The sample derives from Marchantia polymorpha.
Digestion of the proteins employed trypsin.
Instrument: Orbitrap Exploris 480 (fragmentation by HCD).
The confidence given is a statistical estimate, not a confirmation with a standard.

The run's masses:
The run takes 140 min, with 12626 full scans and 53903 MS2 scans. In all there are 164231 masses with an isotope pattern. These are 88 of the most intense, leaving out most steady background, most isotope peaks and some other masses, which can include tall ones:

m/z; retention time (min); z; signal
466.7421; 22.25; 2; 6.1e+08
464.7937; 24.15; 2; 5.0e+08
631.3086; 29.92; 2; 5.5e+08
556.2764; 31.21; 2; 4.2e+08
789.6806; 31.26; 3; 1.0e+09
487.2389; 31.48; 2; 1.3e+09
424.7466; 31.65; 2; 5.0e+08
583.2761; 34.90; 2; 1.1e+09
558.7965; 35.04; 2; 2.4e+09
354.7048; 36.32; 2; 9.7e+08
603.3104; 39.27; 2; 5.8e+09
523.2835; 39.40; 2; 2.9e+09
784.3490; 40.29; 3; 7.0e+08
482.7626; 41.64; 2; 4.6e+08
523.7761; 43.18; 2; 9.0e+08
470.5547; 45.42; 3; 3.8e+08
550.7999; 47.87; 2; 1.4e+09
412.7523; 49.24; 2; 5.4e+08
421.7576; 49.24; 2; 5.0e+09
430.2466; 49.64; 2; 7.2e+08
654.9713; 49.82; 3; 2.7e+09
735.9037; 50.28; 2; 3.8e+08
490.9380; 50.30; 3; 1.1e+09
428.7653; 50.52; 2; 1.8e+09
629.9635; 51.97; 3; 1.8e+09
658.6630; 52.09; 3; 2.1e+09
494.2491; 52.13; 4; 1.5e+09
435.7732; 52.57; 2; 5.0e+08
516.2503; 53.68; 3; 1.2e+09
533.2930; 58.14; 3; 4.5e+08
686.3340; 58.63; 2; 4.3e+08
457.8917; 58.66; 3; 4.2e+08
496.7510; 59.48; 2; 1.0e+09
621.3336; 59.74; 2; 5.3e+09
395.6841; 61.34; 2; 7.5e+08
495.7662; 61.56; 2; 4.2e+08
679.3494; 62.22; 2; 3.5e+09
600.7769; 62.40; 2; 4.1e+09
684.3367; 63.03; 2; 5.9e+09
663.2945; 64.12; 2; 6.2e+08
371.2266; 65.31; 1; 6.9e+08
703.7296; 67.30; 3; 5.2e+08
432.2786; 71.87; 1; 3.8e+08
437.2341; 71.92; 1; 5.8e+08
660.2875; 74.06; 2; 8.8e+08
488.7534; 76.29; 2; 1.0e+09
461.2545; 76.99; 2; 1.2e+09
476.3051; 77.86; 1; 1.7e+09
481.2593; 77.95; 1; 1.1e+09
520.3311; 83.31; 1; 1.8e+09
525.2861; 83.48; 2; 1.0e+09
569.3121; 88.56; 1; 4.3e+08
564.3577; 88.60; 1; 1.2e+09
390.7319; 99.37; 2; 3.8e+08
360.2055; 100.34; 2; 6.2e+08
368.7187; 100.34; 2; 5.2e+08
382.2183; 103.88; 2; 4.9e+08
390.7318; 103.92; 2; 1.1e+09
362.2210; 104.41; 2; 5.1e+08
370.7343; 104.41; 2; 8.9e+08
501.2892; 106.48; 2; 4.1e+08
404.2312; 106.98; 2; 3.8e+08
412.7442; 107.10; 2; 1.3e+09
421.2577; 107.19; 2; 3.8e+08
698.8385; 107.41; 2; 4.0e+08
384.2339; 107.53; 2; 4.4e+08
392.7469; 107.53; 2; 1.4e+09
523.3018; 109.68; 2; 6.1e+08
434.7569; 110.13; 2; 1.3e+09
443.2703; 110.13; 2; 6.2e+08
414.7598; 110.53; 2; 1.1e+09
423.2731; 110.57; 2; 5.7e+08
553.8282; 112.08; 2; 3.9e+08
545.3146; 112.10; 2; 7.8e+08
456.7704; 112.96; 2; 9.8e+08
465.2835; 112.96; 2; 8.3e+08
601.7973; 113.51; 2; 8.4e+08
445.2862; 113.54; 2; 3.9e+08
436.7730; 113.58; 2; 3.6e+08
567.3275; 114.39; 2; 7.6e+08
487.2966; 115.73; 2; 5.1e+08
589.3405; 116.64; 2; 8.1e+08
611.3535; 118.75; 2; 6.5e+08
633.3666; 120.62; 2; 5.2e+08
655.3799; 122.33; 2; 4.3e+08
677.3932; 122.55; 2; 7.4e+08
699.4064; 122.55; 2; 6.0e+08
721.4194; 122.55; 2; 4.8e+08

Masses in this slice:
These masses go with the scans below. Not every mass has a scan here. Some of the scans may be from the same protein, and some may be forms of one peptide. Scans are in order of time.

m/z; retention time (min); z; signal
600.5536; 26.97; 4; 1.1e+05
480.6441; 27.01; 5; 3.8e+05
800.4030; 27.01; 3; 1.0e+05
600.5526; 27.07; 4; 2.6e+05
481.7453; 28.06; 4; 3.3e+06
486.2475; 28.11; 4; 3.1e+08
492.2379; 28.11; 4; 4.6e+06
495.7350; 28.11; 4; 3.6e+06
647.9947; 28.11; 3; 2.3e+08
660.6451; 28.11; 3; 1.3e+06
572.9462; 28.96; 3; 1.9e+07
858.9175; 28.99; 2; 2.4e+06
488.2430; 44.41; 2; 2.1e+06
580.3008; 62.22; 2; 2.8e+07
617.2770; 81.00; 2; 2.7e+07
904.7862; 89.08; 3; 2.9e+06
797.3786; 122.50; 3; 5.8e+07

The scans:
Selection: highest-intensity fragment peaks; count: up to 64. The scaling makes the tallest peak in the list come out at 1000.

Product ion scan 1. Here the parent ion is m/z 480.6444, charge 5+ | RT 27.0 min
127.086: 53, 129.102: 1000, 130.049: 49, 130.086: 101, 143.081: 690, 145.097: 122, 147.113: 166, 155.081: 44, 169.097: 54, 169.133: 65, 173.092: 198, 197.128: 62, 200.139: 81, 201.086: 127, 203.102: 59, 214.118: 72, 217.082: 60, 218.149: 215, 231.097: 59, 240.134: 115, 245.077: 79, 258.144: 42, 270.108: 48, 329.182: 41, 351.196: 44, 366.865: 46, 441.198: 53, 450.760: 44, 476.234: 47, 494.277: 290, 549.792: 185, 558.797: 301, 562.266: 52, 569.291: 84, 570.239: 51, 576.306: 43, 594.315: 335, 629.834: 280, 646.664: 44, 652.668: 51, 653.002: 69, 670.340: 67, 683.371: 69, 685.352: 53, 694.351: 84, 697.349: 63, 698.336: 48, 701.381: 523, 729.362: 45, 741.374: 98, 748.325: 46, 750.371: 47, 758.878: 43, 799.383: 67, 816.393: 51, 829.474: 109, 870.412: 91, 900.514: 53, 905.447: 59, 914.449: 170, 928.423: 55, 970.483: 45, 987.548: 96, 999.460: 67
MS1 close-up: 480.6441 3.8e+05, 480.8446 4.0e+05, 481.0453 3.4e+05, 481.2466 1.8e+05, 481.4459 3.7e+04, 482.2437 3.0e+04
Possible identities:
1) AAATEKPVDEEAAESAKPKEEAK	99%
Marked peaks: 129.102 [y1-H2O], 143.081 [b2], 701.381 [y6], 594.315 [y11++], 558.797 [y10++], 494.277 [y9++], 629.834 [y12++], 218.149 [y2], 173.092 [internal AT], 549.792 [y10-H2O++], 914.449 [y17++], 147.113 [y1], 201.086 [internal EA], 145.097 [internal AT-CO], 240.134 [internal EK-H2O], 829.474 [y7], 130.086 [y1-NH3], 987.548 [y9], 694.351 [y13++], 200.139 [y2-H2O], 245.077 [internal DE], 214.118 [b3], 683.371 [y6-H2O], 653.002 [y18+++ isotope], 169.133 [internal PV-CO], 197.128 [internal PV], 217.082 [internal ES], 231.097 [internal TE], 905.447 [y17-H2O++], 203.102 [internal TE-CO], 900.514 [y8], 685.352 [y13-H2O++], 441.198 [internal PVDE], 562.266 [b11-H2O++], 816.393 [y15++], 570.239 [internal PVDEE], 652.668 [y18+++], 476.234 [y4], 729.362 [y20+++], 155.081 [internal AT-H2O], 351.196 [y6++], 450.760 [y8++], 758.878 [y14++], 258.144 [internal EK], 329.182 [y3-H2O]

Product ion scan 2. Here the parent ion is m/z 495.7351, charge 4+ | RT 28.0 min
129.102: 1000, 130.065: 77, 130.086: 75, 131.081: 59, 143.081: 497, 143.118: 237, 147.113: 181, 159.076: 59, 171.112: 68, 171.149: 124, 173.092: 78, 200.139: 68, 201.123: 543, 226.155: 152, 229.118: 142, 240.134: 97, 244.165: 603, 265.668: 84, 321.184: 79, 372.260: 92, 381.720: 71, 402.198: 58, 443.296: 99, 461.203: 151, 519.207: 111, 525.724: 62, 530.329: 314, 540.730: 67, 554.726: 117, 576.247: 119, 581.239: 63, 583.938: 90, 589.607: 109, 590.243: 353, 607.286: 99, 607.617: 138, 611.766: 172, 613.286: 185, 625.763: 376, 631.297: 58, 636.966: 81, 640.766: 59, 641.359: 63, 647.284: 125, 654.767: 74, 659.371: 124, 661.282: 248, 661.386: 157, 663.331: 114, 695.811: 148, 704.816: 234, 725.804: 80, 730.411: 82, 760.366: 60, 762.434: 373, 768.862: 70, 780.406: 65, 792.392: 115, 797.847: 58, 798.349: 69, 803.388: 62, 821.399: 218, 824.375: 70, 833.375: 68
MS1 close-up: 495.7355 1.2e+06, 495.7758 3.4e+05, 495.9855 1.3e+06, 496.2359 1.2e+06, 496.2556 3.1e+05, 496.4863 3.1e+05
Compared with scan 1, this peptide measures about 419.27 Da lighter. Shared peaks include that scan's b2 and y1. Shifted by that mass, divided by the ion's charge: scan 1's y17++ to 704.816 (y13++ here), y20+++ to 589.607 (y16+++ here).
Possible identities:
1) AAATEKPVDEEAAESAKPK plus a calcium ion in place of two protons (+37.947 Da), site not determined	90%
Marked peaks: 129.102 [y1-H2O], 244.165 [y2], 143.081 [b2], 625.763 [b12++], 590.243 [b11++], 530.329 [y5], 661.282 [b13++], 704.816 [y13++], 613.286 [y17+++], 147.113 [y1], 226.155 [y2-H2O], 695.811 [y13-H2O++], 647.284 [y12-H2O++], 659.371 [y6], 589.607 [y16+++], 443.296 [y4], 372.260 [y3], 265.668 [y5++], 730.411 [y7], 636.966 [y18+++], 725.804 [b14++], 321.184 [y6-H2O++], 173.092 [internal AT], 130.086 [y1-NH3], 824.375 [y15-H2O++], 768.862 [y14++], 200.139 [internal AK], 540.730 [y10-NH3++], 581.239 [b11-H2O++], 641.359 [y6-H2O], 525.724 [b10++], 131.081 [internal SA-CO], 159.076 [internal SA]

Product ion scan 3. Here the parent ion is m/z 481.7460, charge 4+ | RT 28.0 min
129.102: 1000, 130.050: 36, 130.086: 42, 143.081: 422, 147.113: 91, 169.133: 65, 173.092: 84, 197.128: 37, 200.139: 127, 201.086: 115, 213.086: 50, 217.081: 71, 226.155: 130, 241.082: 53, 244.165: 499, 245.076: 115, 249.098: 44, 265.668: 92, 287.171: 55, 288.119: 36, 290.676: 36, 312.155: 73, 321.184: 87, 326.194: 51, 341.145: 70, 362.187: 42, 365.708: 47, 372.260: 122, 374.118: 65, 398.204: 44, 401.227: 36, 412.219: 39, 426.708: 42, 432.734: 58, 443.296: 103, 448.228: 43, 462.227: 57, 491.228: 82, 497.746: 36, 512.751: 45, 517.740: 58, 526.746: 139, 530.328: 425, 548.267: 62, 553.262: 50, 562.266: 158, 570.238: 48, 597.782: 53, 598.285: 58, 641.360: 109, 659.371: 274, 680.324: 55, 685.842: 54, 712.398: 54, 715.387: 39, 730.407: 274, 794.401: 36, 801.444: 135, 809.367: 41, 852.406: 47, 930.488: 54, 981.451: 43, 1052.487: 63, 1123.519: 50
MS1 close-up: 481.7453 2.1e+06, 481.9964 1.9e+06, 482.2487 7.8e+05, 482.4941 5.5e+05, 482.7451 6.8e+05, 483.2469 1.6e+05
Against scan 2, this peptide measures about 55.96 Da lighter. The peaks in common include that scan's y1, y2, y3, y4, y5, y5++, y6 and y7. Shifted by that mass, divided by the ion's charge: scan 2's b10++ to 497.746, b11++ to 562.266, b12++ to 597.782.
Possible identities:
1) AAAT[-18.0106]EKPVDEEAAESAKPK	50%
2) AAATE[-18.0106]KPVDEEAAESAKPK	30%
Marked peaks, assuming the first: 129.102 [y1-H2O], 244.165 [y2], 530.328 [y5], 143.081 [b2], 659.371 [y6], 730.407 [y7], 562.266 [b11++], 801.444 [y8], 226.155 [y2-H2O], 200.139 [internal AK], 372.260 [y3], 245.076 [internal DE], 201.086 [internal EA], 641.360 [y6-H2O], 443.296 [y4], 265.668 [y5++], 147.113 [y1], 321.184 [y6-H2O++], 173.092 [internal EA-CO], 312.155 [internal PVD], 217.081 [internal ES], 374.118 [internal DEE], 169.133 [internal PV-CO], 598.285 [b12++ isotope], 287.171 [internal SAK], 712.398 [y7-H2O], 930.488 [y9], 685.842 [y13++], 597.782 [b12++], 1123.519 [b11], 553.262 [b11-H2O++], 213.086 [internal T[-18.0106]E], 570.238 [internal PVDEE], 365.708 [y7++], 130.086 [y1-NH3], 412.219 [internal AT[-18.0106]EK], 197.128 [internal PV], 288.119 [internal AES], 401.227 [y8++], 497.746 [b10++]

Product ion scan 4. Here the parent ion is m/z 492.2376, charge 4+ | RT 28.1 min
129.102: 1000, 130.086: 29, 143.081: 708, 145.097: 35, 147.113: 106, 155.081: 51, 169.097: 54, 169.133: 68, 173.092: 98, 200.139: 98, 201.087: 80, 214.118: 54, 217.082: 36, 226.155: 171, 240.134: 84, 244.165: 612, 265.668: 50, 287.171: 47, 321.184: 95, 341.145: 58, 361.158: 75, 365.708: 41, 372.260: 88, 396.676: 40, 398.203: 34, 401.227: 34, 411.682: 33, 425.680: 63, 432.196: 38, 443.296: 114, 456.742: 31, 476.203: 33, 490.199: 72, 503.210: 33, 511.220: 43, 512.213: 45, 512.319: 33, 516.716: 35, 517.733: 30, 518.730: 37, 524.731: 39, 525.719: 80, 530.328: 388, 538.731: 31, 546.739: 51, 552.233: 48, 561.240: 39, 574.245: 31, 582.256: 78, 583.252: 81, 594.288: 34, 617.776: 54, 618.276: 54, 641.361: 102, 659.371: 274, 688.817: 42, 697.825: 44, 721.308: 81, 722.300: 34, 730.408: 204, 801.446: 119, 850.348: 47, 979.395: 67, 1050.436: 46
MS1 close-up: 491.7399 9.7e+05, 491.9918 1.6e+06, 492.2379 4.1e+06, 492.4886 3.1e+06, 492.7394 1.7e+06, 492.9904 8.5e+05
Relative to scan 2, the neutral mass is about 13.99 Da lighter. Shared peaks include that scan's y1, y2, y3, y4, y5, y5++, y6 and y7. Moved by the same mass, divided by the ion's charge: scan 2's b10++ to 518.730, b11++ to 583.252, y13++ to 697.825.
Possible identities:
1) AAATEKPVDEEAAESAKPK, carrying an aluminium ion in place of three protons (+23.958 Da) at an undetermined site	90%
Marked peaks: 129.102 [y1-H2O], 143.081 [b2], 244.165 [y2], 530.328 [y5], 659.371 [y6], 730.408 [y7], 226.155 [y2-H2O], 801.446 [y8], 443.296 [y4], 147.113 [y1], 641.361 [y6-H2O], 173.092 [internal AT], 200.139 [internal AK], 321.184 [y6-H2O++], 372.260 [y3], 583.252 [b11++], 201.087 [internal EA], 214.118 [b3], 155.081 [internal AT-H2O], 265.668 [y5++], 287.171 [internal SAK], 697.825 [y13++], 688.817 [y13-H2O++], 365.708 [y7++], 518.730 [b10++], 217.082 [internal ES], 145.097 [internal AT-CO], 401.227 [y8++], 512.319 [y5-H2O], 574.245 [b11-H2O++], 456.742 [y9-H2O++], 130.086 [y1-NH3]

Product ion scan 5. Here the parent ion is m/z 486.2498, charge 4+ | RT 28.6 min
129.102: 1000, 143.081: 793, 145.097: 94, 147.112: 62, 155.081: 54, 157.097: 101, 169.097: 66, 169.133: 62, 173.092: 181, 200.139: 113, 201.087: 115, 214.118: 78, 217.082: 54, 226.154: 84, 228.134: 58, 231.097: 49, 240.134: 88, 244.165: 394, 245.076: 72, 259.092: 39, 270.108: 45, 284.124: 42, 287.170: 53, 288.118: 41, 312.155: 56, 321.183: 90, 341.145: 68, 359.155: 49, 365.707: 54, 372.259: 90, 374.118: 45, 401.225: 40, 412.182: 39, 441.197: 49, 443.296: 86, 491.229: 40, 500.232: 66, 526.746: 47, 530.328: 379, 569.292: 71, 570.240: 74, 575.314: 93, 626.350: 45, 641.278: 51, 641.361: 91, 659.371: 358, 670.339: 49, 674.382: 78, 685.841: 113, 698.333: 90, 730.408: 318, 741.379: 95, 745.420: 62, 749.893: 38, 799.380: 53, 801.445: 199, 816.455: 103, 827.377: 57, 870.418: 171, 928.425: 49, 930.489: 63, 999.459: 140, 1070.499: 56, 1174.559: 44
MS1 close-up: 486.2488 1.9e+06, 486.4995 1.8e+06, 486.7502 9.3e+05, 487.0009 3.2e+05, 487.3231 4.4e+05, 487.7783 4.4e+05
Relative to scan 4, the neutral mass is about 23.95 Da lighter. Shared peaks include that scan's y3, y4, y5, y6, y7, y7++, y8 and y8++. Shifted by that mass, divided by the ion's charge: that scan's y13++ to 685.841.
Possible identities:
1) AAATEKPVDEEAAESAKPK	99%
Marked peaks: 129.102 [y1-H2O], 143.081 [b2], 244.165 [y2], 530.328 [y5], 659.371 [y6], 730.408 [y7], 801.445 [y8], 173.092 [internal AT], 201.087 [internal EA], 200.139 [internal AK], 685.841 [y13++], 741.379 [y14-NH3++], 145.097 [internal AT-CO], 641.361 [y6-H2O], 372.259 [y3], 321.183 [y6-H2O++], 443.296 [y4], 226.154 [y2-H2O], 214.118 [b3], 570.240 [internal PVDEE], 245.076 [internal DE], 930.489 [y9], 147.112 [y1], 312.155 [internal PVD], 155.081 [internal AT-H2O], 217.082 [internal ES], 365.707 [y7++], 287.170 [internal SAK], 641.278 [internal PVDEEA], 231.097 [internal TE], 359.155 [internal AAES], 441.197 [internal PVDE], 270.108 [internal AES-H2O], 374.118 [internal DEE], 1174.559 [y11], 288.118 [internal AES], 401.225 [y8++], 259.092 [internal EE], 749.893 [y14++]

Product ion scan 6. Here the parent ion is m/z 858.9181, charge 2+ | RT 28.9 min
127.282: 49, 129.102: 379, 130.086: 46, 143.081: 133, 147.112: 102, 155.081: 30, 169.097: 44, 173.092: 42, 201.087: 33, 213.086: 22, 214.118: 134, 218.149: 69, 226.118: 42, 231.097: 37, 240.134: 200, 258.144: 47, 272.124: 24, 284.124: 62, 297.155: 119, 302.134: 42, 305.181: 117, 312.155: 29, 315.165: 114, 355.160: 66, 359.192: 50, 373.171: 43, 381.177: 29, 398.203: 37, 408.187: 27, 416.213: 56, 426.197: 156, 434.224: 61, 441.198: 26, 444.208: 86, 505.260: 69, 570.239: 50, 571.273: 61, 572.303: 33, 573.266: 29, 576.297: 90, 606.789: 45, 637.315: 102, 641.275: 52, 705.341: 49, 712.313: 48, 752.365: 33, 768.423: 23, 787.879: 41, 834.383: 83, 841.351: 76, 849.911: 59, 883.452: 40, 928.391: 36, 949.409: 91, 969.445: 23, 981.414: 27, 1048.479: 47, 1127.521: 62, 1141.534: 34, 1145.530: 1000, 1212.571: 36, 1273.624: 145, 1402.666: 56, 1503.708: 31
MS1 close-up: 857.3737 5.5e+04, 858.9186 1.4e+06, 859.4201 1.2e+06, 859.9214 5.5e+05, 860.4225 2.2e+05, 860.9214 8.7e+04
Relative to scan 5, this peptide measures about 225.15 Da lighter. Recurring here: scan 5's b2, b3 and y1. Shifted by that mass: that scan's y4 to 218.149 (y2 here), y5 to 305.181 (y3 here), y6 to 434.224 (y4 here), y7 to 505.260 (y5 here), y8 to 576.297 (y6 here).
Possible identities:
1) AAATEKPVDEEAAESAK	99%
Marked peaks: 1145.530 [y11], 129.102 [y1-H2O], 240.134 [internal EK-H2O], 426.197 [b5-H2O], 1273.624 [y12], 214.118 [b3], 143.081 [b2], 297.155 [b4-H2O], 305.181 [y3], 315.165 [b4], 637.315 [y12++], 147.112 [y1], 949.409 [y9], 576.297 [y6], 444.208 [b5], 834.383 [y8], 218.149 [y2], 505.260 [y5], 1127.521 [y11-H2O], 284.124 [internal ATE-H2O], 571.273 [b11++], 434.224 [y4], 849.911 [p-H2O++], 416.213 [y4-H2O], 1402.666 [y13], 641.275 [internal PVDEEA], 359.192 [internal TEK], 570.239 [internal PVDEE], 705.341 [y7], 1048.479 [y10], 258.144 [internal EK], 130.086 [y1-NH3], 606.789 [b12++], 373.171 [internal AATE], 173.092 [internal AT], 302.134 [internal ATE], 787.879 [y15++], 883.452 [b9], 231.097 [internal TE], 1212.571 [b12], 1141.534 [b11], 201.087 [internal EA], 752.365 [y14++], 572.303 [b6], 1503.708 [y14], 155.081 [internal AT-H2O], 312.155 [internal PVD], 573.266 [y11++], 441.198 [internal PVDE], 272.124 [internal EAA], 768.423 [b8], 213.086 [internal TE-H2O]

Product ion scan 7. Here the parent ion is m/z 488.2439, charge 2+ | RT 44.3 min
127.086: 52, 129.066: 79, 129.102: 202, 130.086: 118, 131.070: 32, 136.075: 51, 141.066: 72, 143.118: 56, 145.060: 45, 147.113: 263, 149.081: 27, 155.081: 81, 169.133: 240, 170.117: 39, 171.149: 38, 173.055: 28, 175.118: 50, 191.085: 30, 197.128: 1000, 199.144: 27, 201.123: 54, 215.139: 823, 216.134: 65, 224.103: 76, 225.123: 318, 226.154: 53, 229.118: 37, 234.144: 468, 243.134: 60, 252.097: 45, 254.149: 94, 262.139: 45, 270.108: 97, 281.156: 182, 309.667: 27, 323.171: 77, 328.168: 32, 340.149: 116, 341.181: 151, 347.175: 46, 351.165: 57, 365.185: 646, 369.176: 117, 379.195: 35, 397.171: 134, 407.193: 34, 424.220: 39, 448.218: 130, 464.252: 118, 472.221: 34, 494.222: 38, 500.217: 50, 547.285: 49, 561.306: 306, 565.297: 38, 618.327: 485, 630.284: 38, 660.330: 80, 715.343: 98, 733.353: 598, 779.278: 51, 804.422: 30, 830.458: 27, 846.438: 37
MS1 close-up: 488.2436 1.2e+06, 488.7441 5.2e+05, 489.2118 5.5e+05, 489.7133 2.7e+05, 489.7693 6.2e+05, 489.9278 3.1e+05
Possible identities:
1) ELDGPVMSK	99%
Marked peaks: 197.128 [internal PV], 215.139 [a2], 365.185 [y3], 733.353 [y7], 618.327 [y6], 234.144 [y2], 225.123 [b2-H2O], 561.306 [y5], 147.113 [y1], 169.133 [internal PV-CO], 129.102 [y1-H2O], 281.156 [y5++], 397.171 [b4-H2O], 130.086 [y1-NH3], 464.252 [y4], 369.176 [internal DGPV], 340.149 [b3-H2O], 715.343 [y7-H2O], 270.108 [internal DGP], 254.149 [internal GPV], 155.081 [internal GP], 216.134 [y2-H2O], 243.134 [b2], 201.123 [internal LD-CO], 127.086 [internal GP-CO], 347.175 [y3-H2O], 145.060 [internal DG-CO], 494.222 [b5-H2O], 846.438 [y8], 229.118 [internal LD], 328.168 [internal PVM], 173.055 [internal DG], 309.667 [y6++]

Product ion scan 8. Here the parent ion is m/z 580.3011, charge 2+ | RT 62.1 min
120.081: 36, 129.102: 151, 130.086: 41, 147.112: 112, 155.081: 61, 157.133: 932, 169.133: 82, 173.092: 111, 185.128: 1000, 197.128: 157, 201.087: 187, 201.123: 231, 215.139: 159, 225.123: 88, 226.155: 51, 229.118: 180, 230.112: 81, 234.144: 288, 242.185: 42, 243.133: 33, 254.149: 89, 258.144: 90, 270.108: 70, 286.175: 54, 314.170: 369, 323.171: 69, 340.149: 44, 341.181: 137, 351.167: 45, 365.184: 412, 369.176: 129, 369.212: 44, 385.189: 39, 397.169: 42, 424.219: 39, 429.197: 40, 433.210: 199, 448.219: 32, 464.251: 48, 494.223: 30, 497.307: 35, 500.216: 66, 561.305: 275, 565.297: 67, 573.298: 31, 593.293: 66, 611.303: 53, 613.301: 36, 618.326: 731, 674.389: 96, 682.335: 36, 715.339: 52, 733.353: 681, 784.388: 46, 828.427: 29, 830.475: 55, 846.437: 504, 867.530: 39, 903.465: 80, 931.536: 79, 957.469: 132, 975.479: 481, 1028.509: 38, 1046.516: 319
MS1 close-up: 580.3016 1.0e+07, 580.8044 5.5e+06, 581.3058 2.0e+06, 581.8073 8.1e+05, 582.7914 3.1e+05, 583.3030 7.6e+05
Compared with scan 7, the neutral mass is about 184.11 Da heavier. The peaks in common include that scan's y1, y2, y3, y4, y5, y6, y7 and y8.
Possible identities:
1) LAELDGPVMSK	99%
Marked peaks: 185.128 [b2], 157.133 [a2], 618.326 [y6], 733.353 [y7], 846.437 [y8], 975.479 [y9], 365.184 [y3], 314.170 [b3], 1046.516 [y10], 234.144 [y2], 561.305 [y5], 201.123 [internal LD-CO], 201.087 [internal AE], 229.118 [internal LD], 215.139 [internal EL-CO], 197.128 [internal PV], 129.102 [y1-H2O], 957.469 [y9-H2O], 369.176 [internal DGPV], 147.112 [y1], 173.092 [internal AE-CO], 254.149 [internal GPV], 225.123 [internal EL-H2O], 169.133 [internal PV-CO], 270.108 [internal DGP], 155.081 [internal GP], 286.175 [a3], 715.339 [y7-H2O], 464.251 [y4], 130.086 [y1-NH3], 429.197 [internal AELD], 385.189 [internal GPVM], 1028.509 [y10-H2O], 243.133 [internal EL], 828.427 [y8-H2O]

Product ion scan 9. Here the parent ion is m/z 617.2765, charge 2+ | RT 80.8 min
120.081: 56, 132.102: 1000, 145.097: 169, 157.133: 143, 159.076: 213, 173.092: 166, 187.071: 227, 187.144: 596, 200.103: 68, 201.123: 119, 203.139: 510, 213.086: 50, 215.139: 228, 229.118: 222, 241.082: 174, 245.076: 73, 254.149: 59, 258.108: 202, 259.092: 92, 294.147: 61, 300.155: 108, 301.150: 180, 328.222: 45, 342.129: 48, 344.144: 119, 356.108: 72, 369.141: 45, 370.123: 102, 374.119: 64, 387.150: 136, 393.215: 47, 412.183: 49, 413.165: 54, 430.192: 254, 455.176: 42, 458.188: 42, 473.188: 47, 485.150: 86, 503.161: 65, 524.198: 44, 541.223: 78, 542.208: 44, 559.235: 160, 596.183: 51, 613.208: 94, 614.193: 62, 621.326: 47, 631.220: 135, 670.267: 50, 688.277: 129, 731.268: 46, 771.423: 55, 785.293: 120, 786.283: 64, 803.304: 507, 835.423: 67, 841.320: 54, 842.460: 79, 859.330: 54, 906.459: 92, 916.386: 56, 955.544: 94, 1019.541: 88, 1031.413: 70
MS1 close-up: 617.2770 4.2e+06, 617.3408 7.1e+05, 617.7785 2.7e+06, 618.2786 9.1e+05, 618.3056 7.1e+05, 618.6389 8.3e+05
Possible identities:
1) TAQEEEDLDAL	99%
Marked peaks: 132.102 [y1], 203.139 [y2], 803.304 [b7], 430.192 [b4], 187.071 [internal DA], 229.118 [internal DL], 159.076 [internal DA-CO], 258.108 [internal QE], 301.150 [b3], 241.082 [internal EE-H2O], 145.097 [a2], 173.092 [b2], 559.235 [b5], 387.150 [internal QEE], 688.277 [b6], 785.293 [b7-H2O], 201.123 [internal DL-CO], 344.144 [internal DLD], 300.155 [y3-H2O], 259.092 [internal EE], 541.223 [b5-H2O], 245.076 [internal ED], 356.108 [internal EED-H2O], 1031.413 [b9], 200.103 [internal AQ], 503.161 [internal EEED], 786.283 [b7-NH3], 374.119 [internal EED], 916.386 [b8], 413.165 [b4-NH3], 670.267 [b6-H2O], 412.183 [b4-H2O], 473.188 [internal EDLD], 369.141 [internal QEE-H2O], 542.208 [b5-NH3], 458.188 [internal AQEE]

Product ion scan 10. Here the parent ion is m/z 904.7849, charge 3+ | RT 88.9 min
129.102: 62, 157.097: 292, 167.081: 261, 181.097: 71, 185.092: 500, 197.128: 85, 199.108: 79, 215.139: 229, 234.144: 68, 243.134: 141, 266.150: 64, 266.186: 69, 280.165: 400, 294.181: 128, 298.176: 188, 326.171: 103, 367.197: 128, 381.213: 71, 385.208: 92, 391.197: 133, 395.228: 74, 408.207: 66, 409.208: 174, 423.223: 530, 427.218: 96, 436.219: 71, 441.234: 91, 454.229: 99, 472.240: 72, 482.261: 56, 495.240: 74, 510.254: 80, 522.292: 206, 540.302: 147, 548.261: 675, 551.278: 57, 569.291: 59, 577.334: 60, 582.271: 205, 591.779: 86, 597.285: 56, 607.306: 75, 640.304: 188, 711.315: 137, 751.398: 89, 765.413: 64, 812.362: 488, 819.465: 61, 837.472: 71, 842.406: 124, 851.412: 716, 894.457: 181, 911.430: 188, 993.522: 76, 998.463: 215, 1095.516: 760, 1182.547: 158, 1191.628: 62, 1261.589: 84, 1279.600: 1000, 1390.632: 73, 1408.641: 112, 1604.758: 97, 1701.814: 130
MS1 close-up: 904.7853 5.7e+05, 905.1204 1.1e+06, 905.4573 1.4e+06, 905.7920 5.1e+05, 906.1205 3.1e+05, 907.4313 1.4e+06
Possible identities:
1) ELPSLPTVSSPPVEPSPSVTESSSSSK	99%
Marked peaks: 1279.600 [y13], 1095.516 [y11], 851.412 [y17++], 548.261 [y11++], 423.223 [internal PPVE], 185.092 [internal PS], 812.362 [y8], 280.165 [internal LPS-H2O], 157.097 [internal PS-CO], 167.081 [internal PS-H2O], 215.139 [a2], 998.463 [y10], 522.292 [b5-H2O], 582.271 [y6], 640.304 [y13++], 911.430 [y9], 298.176 [internal LPS], 409.208 [b4-H2O], 1182.547 [y12], 540.302 [b5], 243.134 [b2], 711.315 [y7], 1701.814 [y17], 294.181 [internal PPV], 842.406 [y17-H2O++], 1408.641 [y14], 326.171 [internal PVE], 1604.758 [y16], 427.218 [b4], 385.208 [internal PTVS], 591.779 [y12++], 197.128 [internal PV], 1261.589 [y13-H2O], 510.254 [internal PVEPS], 199.108 [internal PT], 993.522 [b10-H2O], 607.306 [internal PPVEPS], 495.240 [y5], 395.228 [internal PSLP], 1390.632 [y14-H2O], 472.240 [internal PTVSS], 181.097 [internal PT-H2O], 381.213 [internal SPPV], 837.472 [b8], 234.144 [y2], 408.207 [y4], 129.102 [y1-H2O], 819.465 [b8-H2O], 569.291 [internal PTVSSP]

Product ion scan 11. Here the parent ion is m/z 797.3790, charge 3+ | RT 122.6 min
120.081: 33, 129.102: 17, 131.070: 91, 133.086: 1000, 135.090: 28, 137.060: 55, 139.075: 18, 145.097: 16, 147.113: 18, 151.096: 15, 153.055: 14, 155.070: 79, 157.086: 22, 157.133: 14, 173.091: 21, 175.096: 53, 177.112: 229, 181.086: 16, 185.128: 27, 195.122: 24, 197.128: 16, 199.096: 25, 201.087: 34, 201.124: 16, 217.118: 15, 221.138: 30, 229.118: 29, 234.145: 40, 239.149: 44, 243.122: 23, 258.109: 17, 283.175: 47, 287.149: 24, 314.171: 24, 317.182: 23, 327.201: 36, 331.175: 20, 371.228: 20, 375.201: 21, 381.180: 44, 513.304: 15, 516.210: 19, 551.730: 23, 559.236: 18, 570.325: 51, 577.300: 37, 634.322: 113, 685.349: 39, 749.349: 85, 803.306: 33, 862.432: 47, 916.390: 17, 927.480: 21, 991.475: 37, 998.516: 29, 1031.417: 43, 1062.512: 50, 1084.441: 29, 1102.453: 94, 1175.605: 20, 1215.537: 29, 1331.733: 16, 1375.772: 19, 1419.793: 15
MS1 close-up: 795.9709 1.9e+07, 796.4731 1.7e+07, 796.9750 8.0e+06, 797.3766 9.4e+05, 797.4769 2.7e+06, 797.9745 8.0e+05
Compared with scan 9, the neutral mass is about 1156.58 Da heavier. Recurring here: that scan's b2, b5, b7, b8 and b9.
Possible identities:
1) TAQEEEDLDALLAELDGPVM[+15.9949]SK	99%
Marked peaks: 634.322 [y6], 1102.453 [b10], 749.349 [y7], 570.325 [y6-CH4SO], 1062.512 [y10], 862.432 [y8], 381.180 [y3], 1031.417 [b9], 234.145 [y2], 685.349 [y7-CH4SO], 991.475 [y9], 577.300 [y5], 803.306 [b7], 1084.441 [b10-H2O], 998.516 [y10-CH4SO], 1215.537 [b11], 314.171 [internal LAE], 317.182 [y3-CH4SO], 173.091 [b2], 927.480 [y9-CH4SO], 1175.605 [y11], 559.236 [b5], 147.113 [y1], 916.390 [b8], 129.102 [y1-H2O], 145.097 [a2], 217.118 [y2-NH3], 513.304 [y5-CH4SO]

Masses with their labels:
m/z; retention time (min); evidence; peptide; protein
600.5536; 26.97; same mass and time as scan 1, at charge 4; AAATEKPVDEEAAESAKPKEEAK; Eukaryotic translation initiation factor 5B (A0A176VVP8)
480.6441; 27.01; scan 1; AAATEKPVDEEAAESAKPKEEAK; Eukaryotic translation initiation factor 5B (A0A176VVP8)
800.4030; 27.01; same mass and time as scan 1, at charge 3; AAATEKPVDEEAAESAKPKEEAK; Eukaryotic translation initiation factor 5B (A0A176VVP8)
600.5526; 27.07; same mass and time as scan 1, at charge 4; AAATEKPVDEEAAESAKPKEEAK; Eukaryotic translation initiation factor 5B (A0A176VVP8)
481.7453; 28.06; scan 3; AAAT[-18.0106]EKPVDEEAAESAKPK (site uncertain); Eukaryotic translation initiation factor 5B (A0A176VVP8)
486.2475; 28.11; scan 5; AAATEKPVDEEAAESAKPK; Eukaryotic translation initiation factor 5B (A0A176VVP8)
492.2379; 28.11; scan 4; AAATEKPVDEEAAESAKPK with an aluminium ion in place of three protons (+23.958 Da); the site is not settled; Eukaryotic translation initiation factor 5B (A0A176VVP8)
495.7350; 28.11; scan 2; AAATEKPVDEEAAESAKPK + a calcium ion in place of two protons (+37.947 Da) (site open); Eukaryotic translation initiation factor 5B (A0A176VVP8)
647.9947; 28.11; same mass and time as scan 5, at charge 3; AAATEKPVDEEAAESAKPK; Eukaryotic translation initiation factor 5B (A0A176VVP8)
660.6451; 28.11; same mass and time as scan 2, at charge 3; AAATEKPVDEEAAESAKPK, carrying a calcium ion in place of two protons (+37.947 Da) at an undetermined site; Eukaryotic translation initiation factor 5B (A0A176VVP8)
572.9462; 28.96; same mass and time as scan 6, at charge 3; AAATEKPVDEEAAESAK; Eukaryotic translation initiation factor 5B (A0A176VVP8)
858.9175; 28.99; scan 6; AAATEKPVDEEAAESAK; Eukaryotic translation initiation factor 5B (A0A176VVP8)
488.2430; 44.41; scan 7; ELDGPVMSK; Eukaryotic translation initiation factor 5B (A0A176VVP8)
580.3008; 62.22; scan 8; LAELDGPVMSK; Eukaryotic translation initiation factor 5B (A0A176VVP8)
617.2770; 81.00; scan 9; TAQEEEDLDAL; Eukaryotic translation initiation factor 5B (A0A176VVP8)
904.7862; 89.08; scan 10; ELPSLPTVSSPPVEPSPSVTESSSSSK; Eukaryotic translation initiation factor 5B (A0A176VVP8)
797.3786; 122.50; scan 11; TAQEEEDLDALLAELDGPVM[+15.9949]SK; Eukaryotic translation initiation factor 5B (A0A176VVP8)

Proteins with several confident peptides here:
- Scans 1, 2, 3, 4, 5, 6, 7, 8, 9, 10 and 11: 8 peptides of Eukaryotic translation initiation factor 5B (AXG93_4242s1090, A0A176VVP8). These scans cover residues 466-492, 504-525 and 585-607 of its 1601 residues.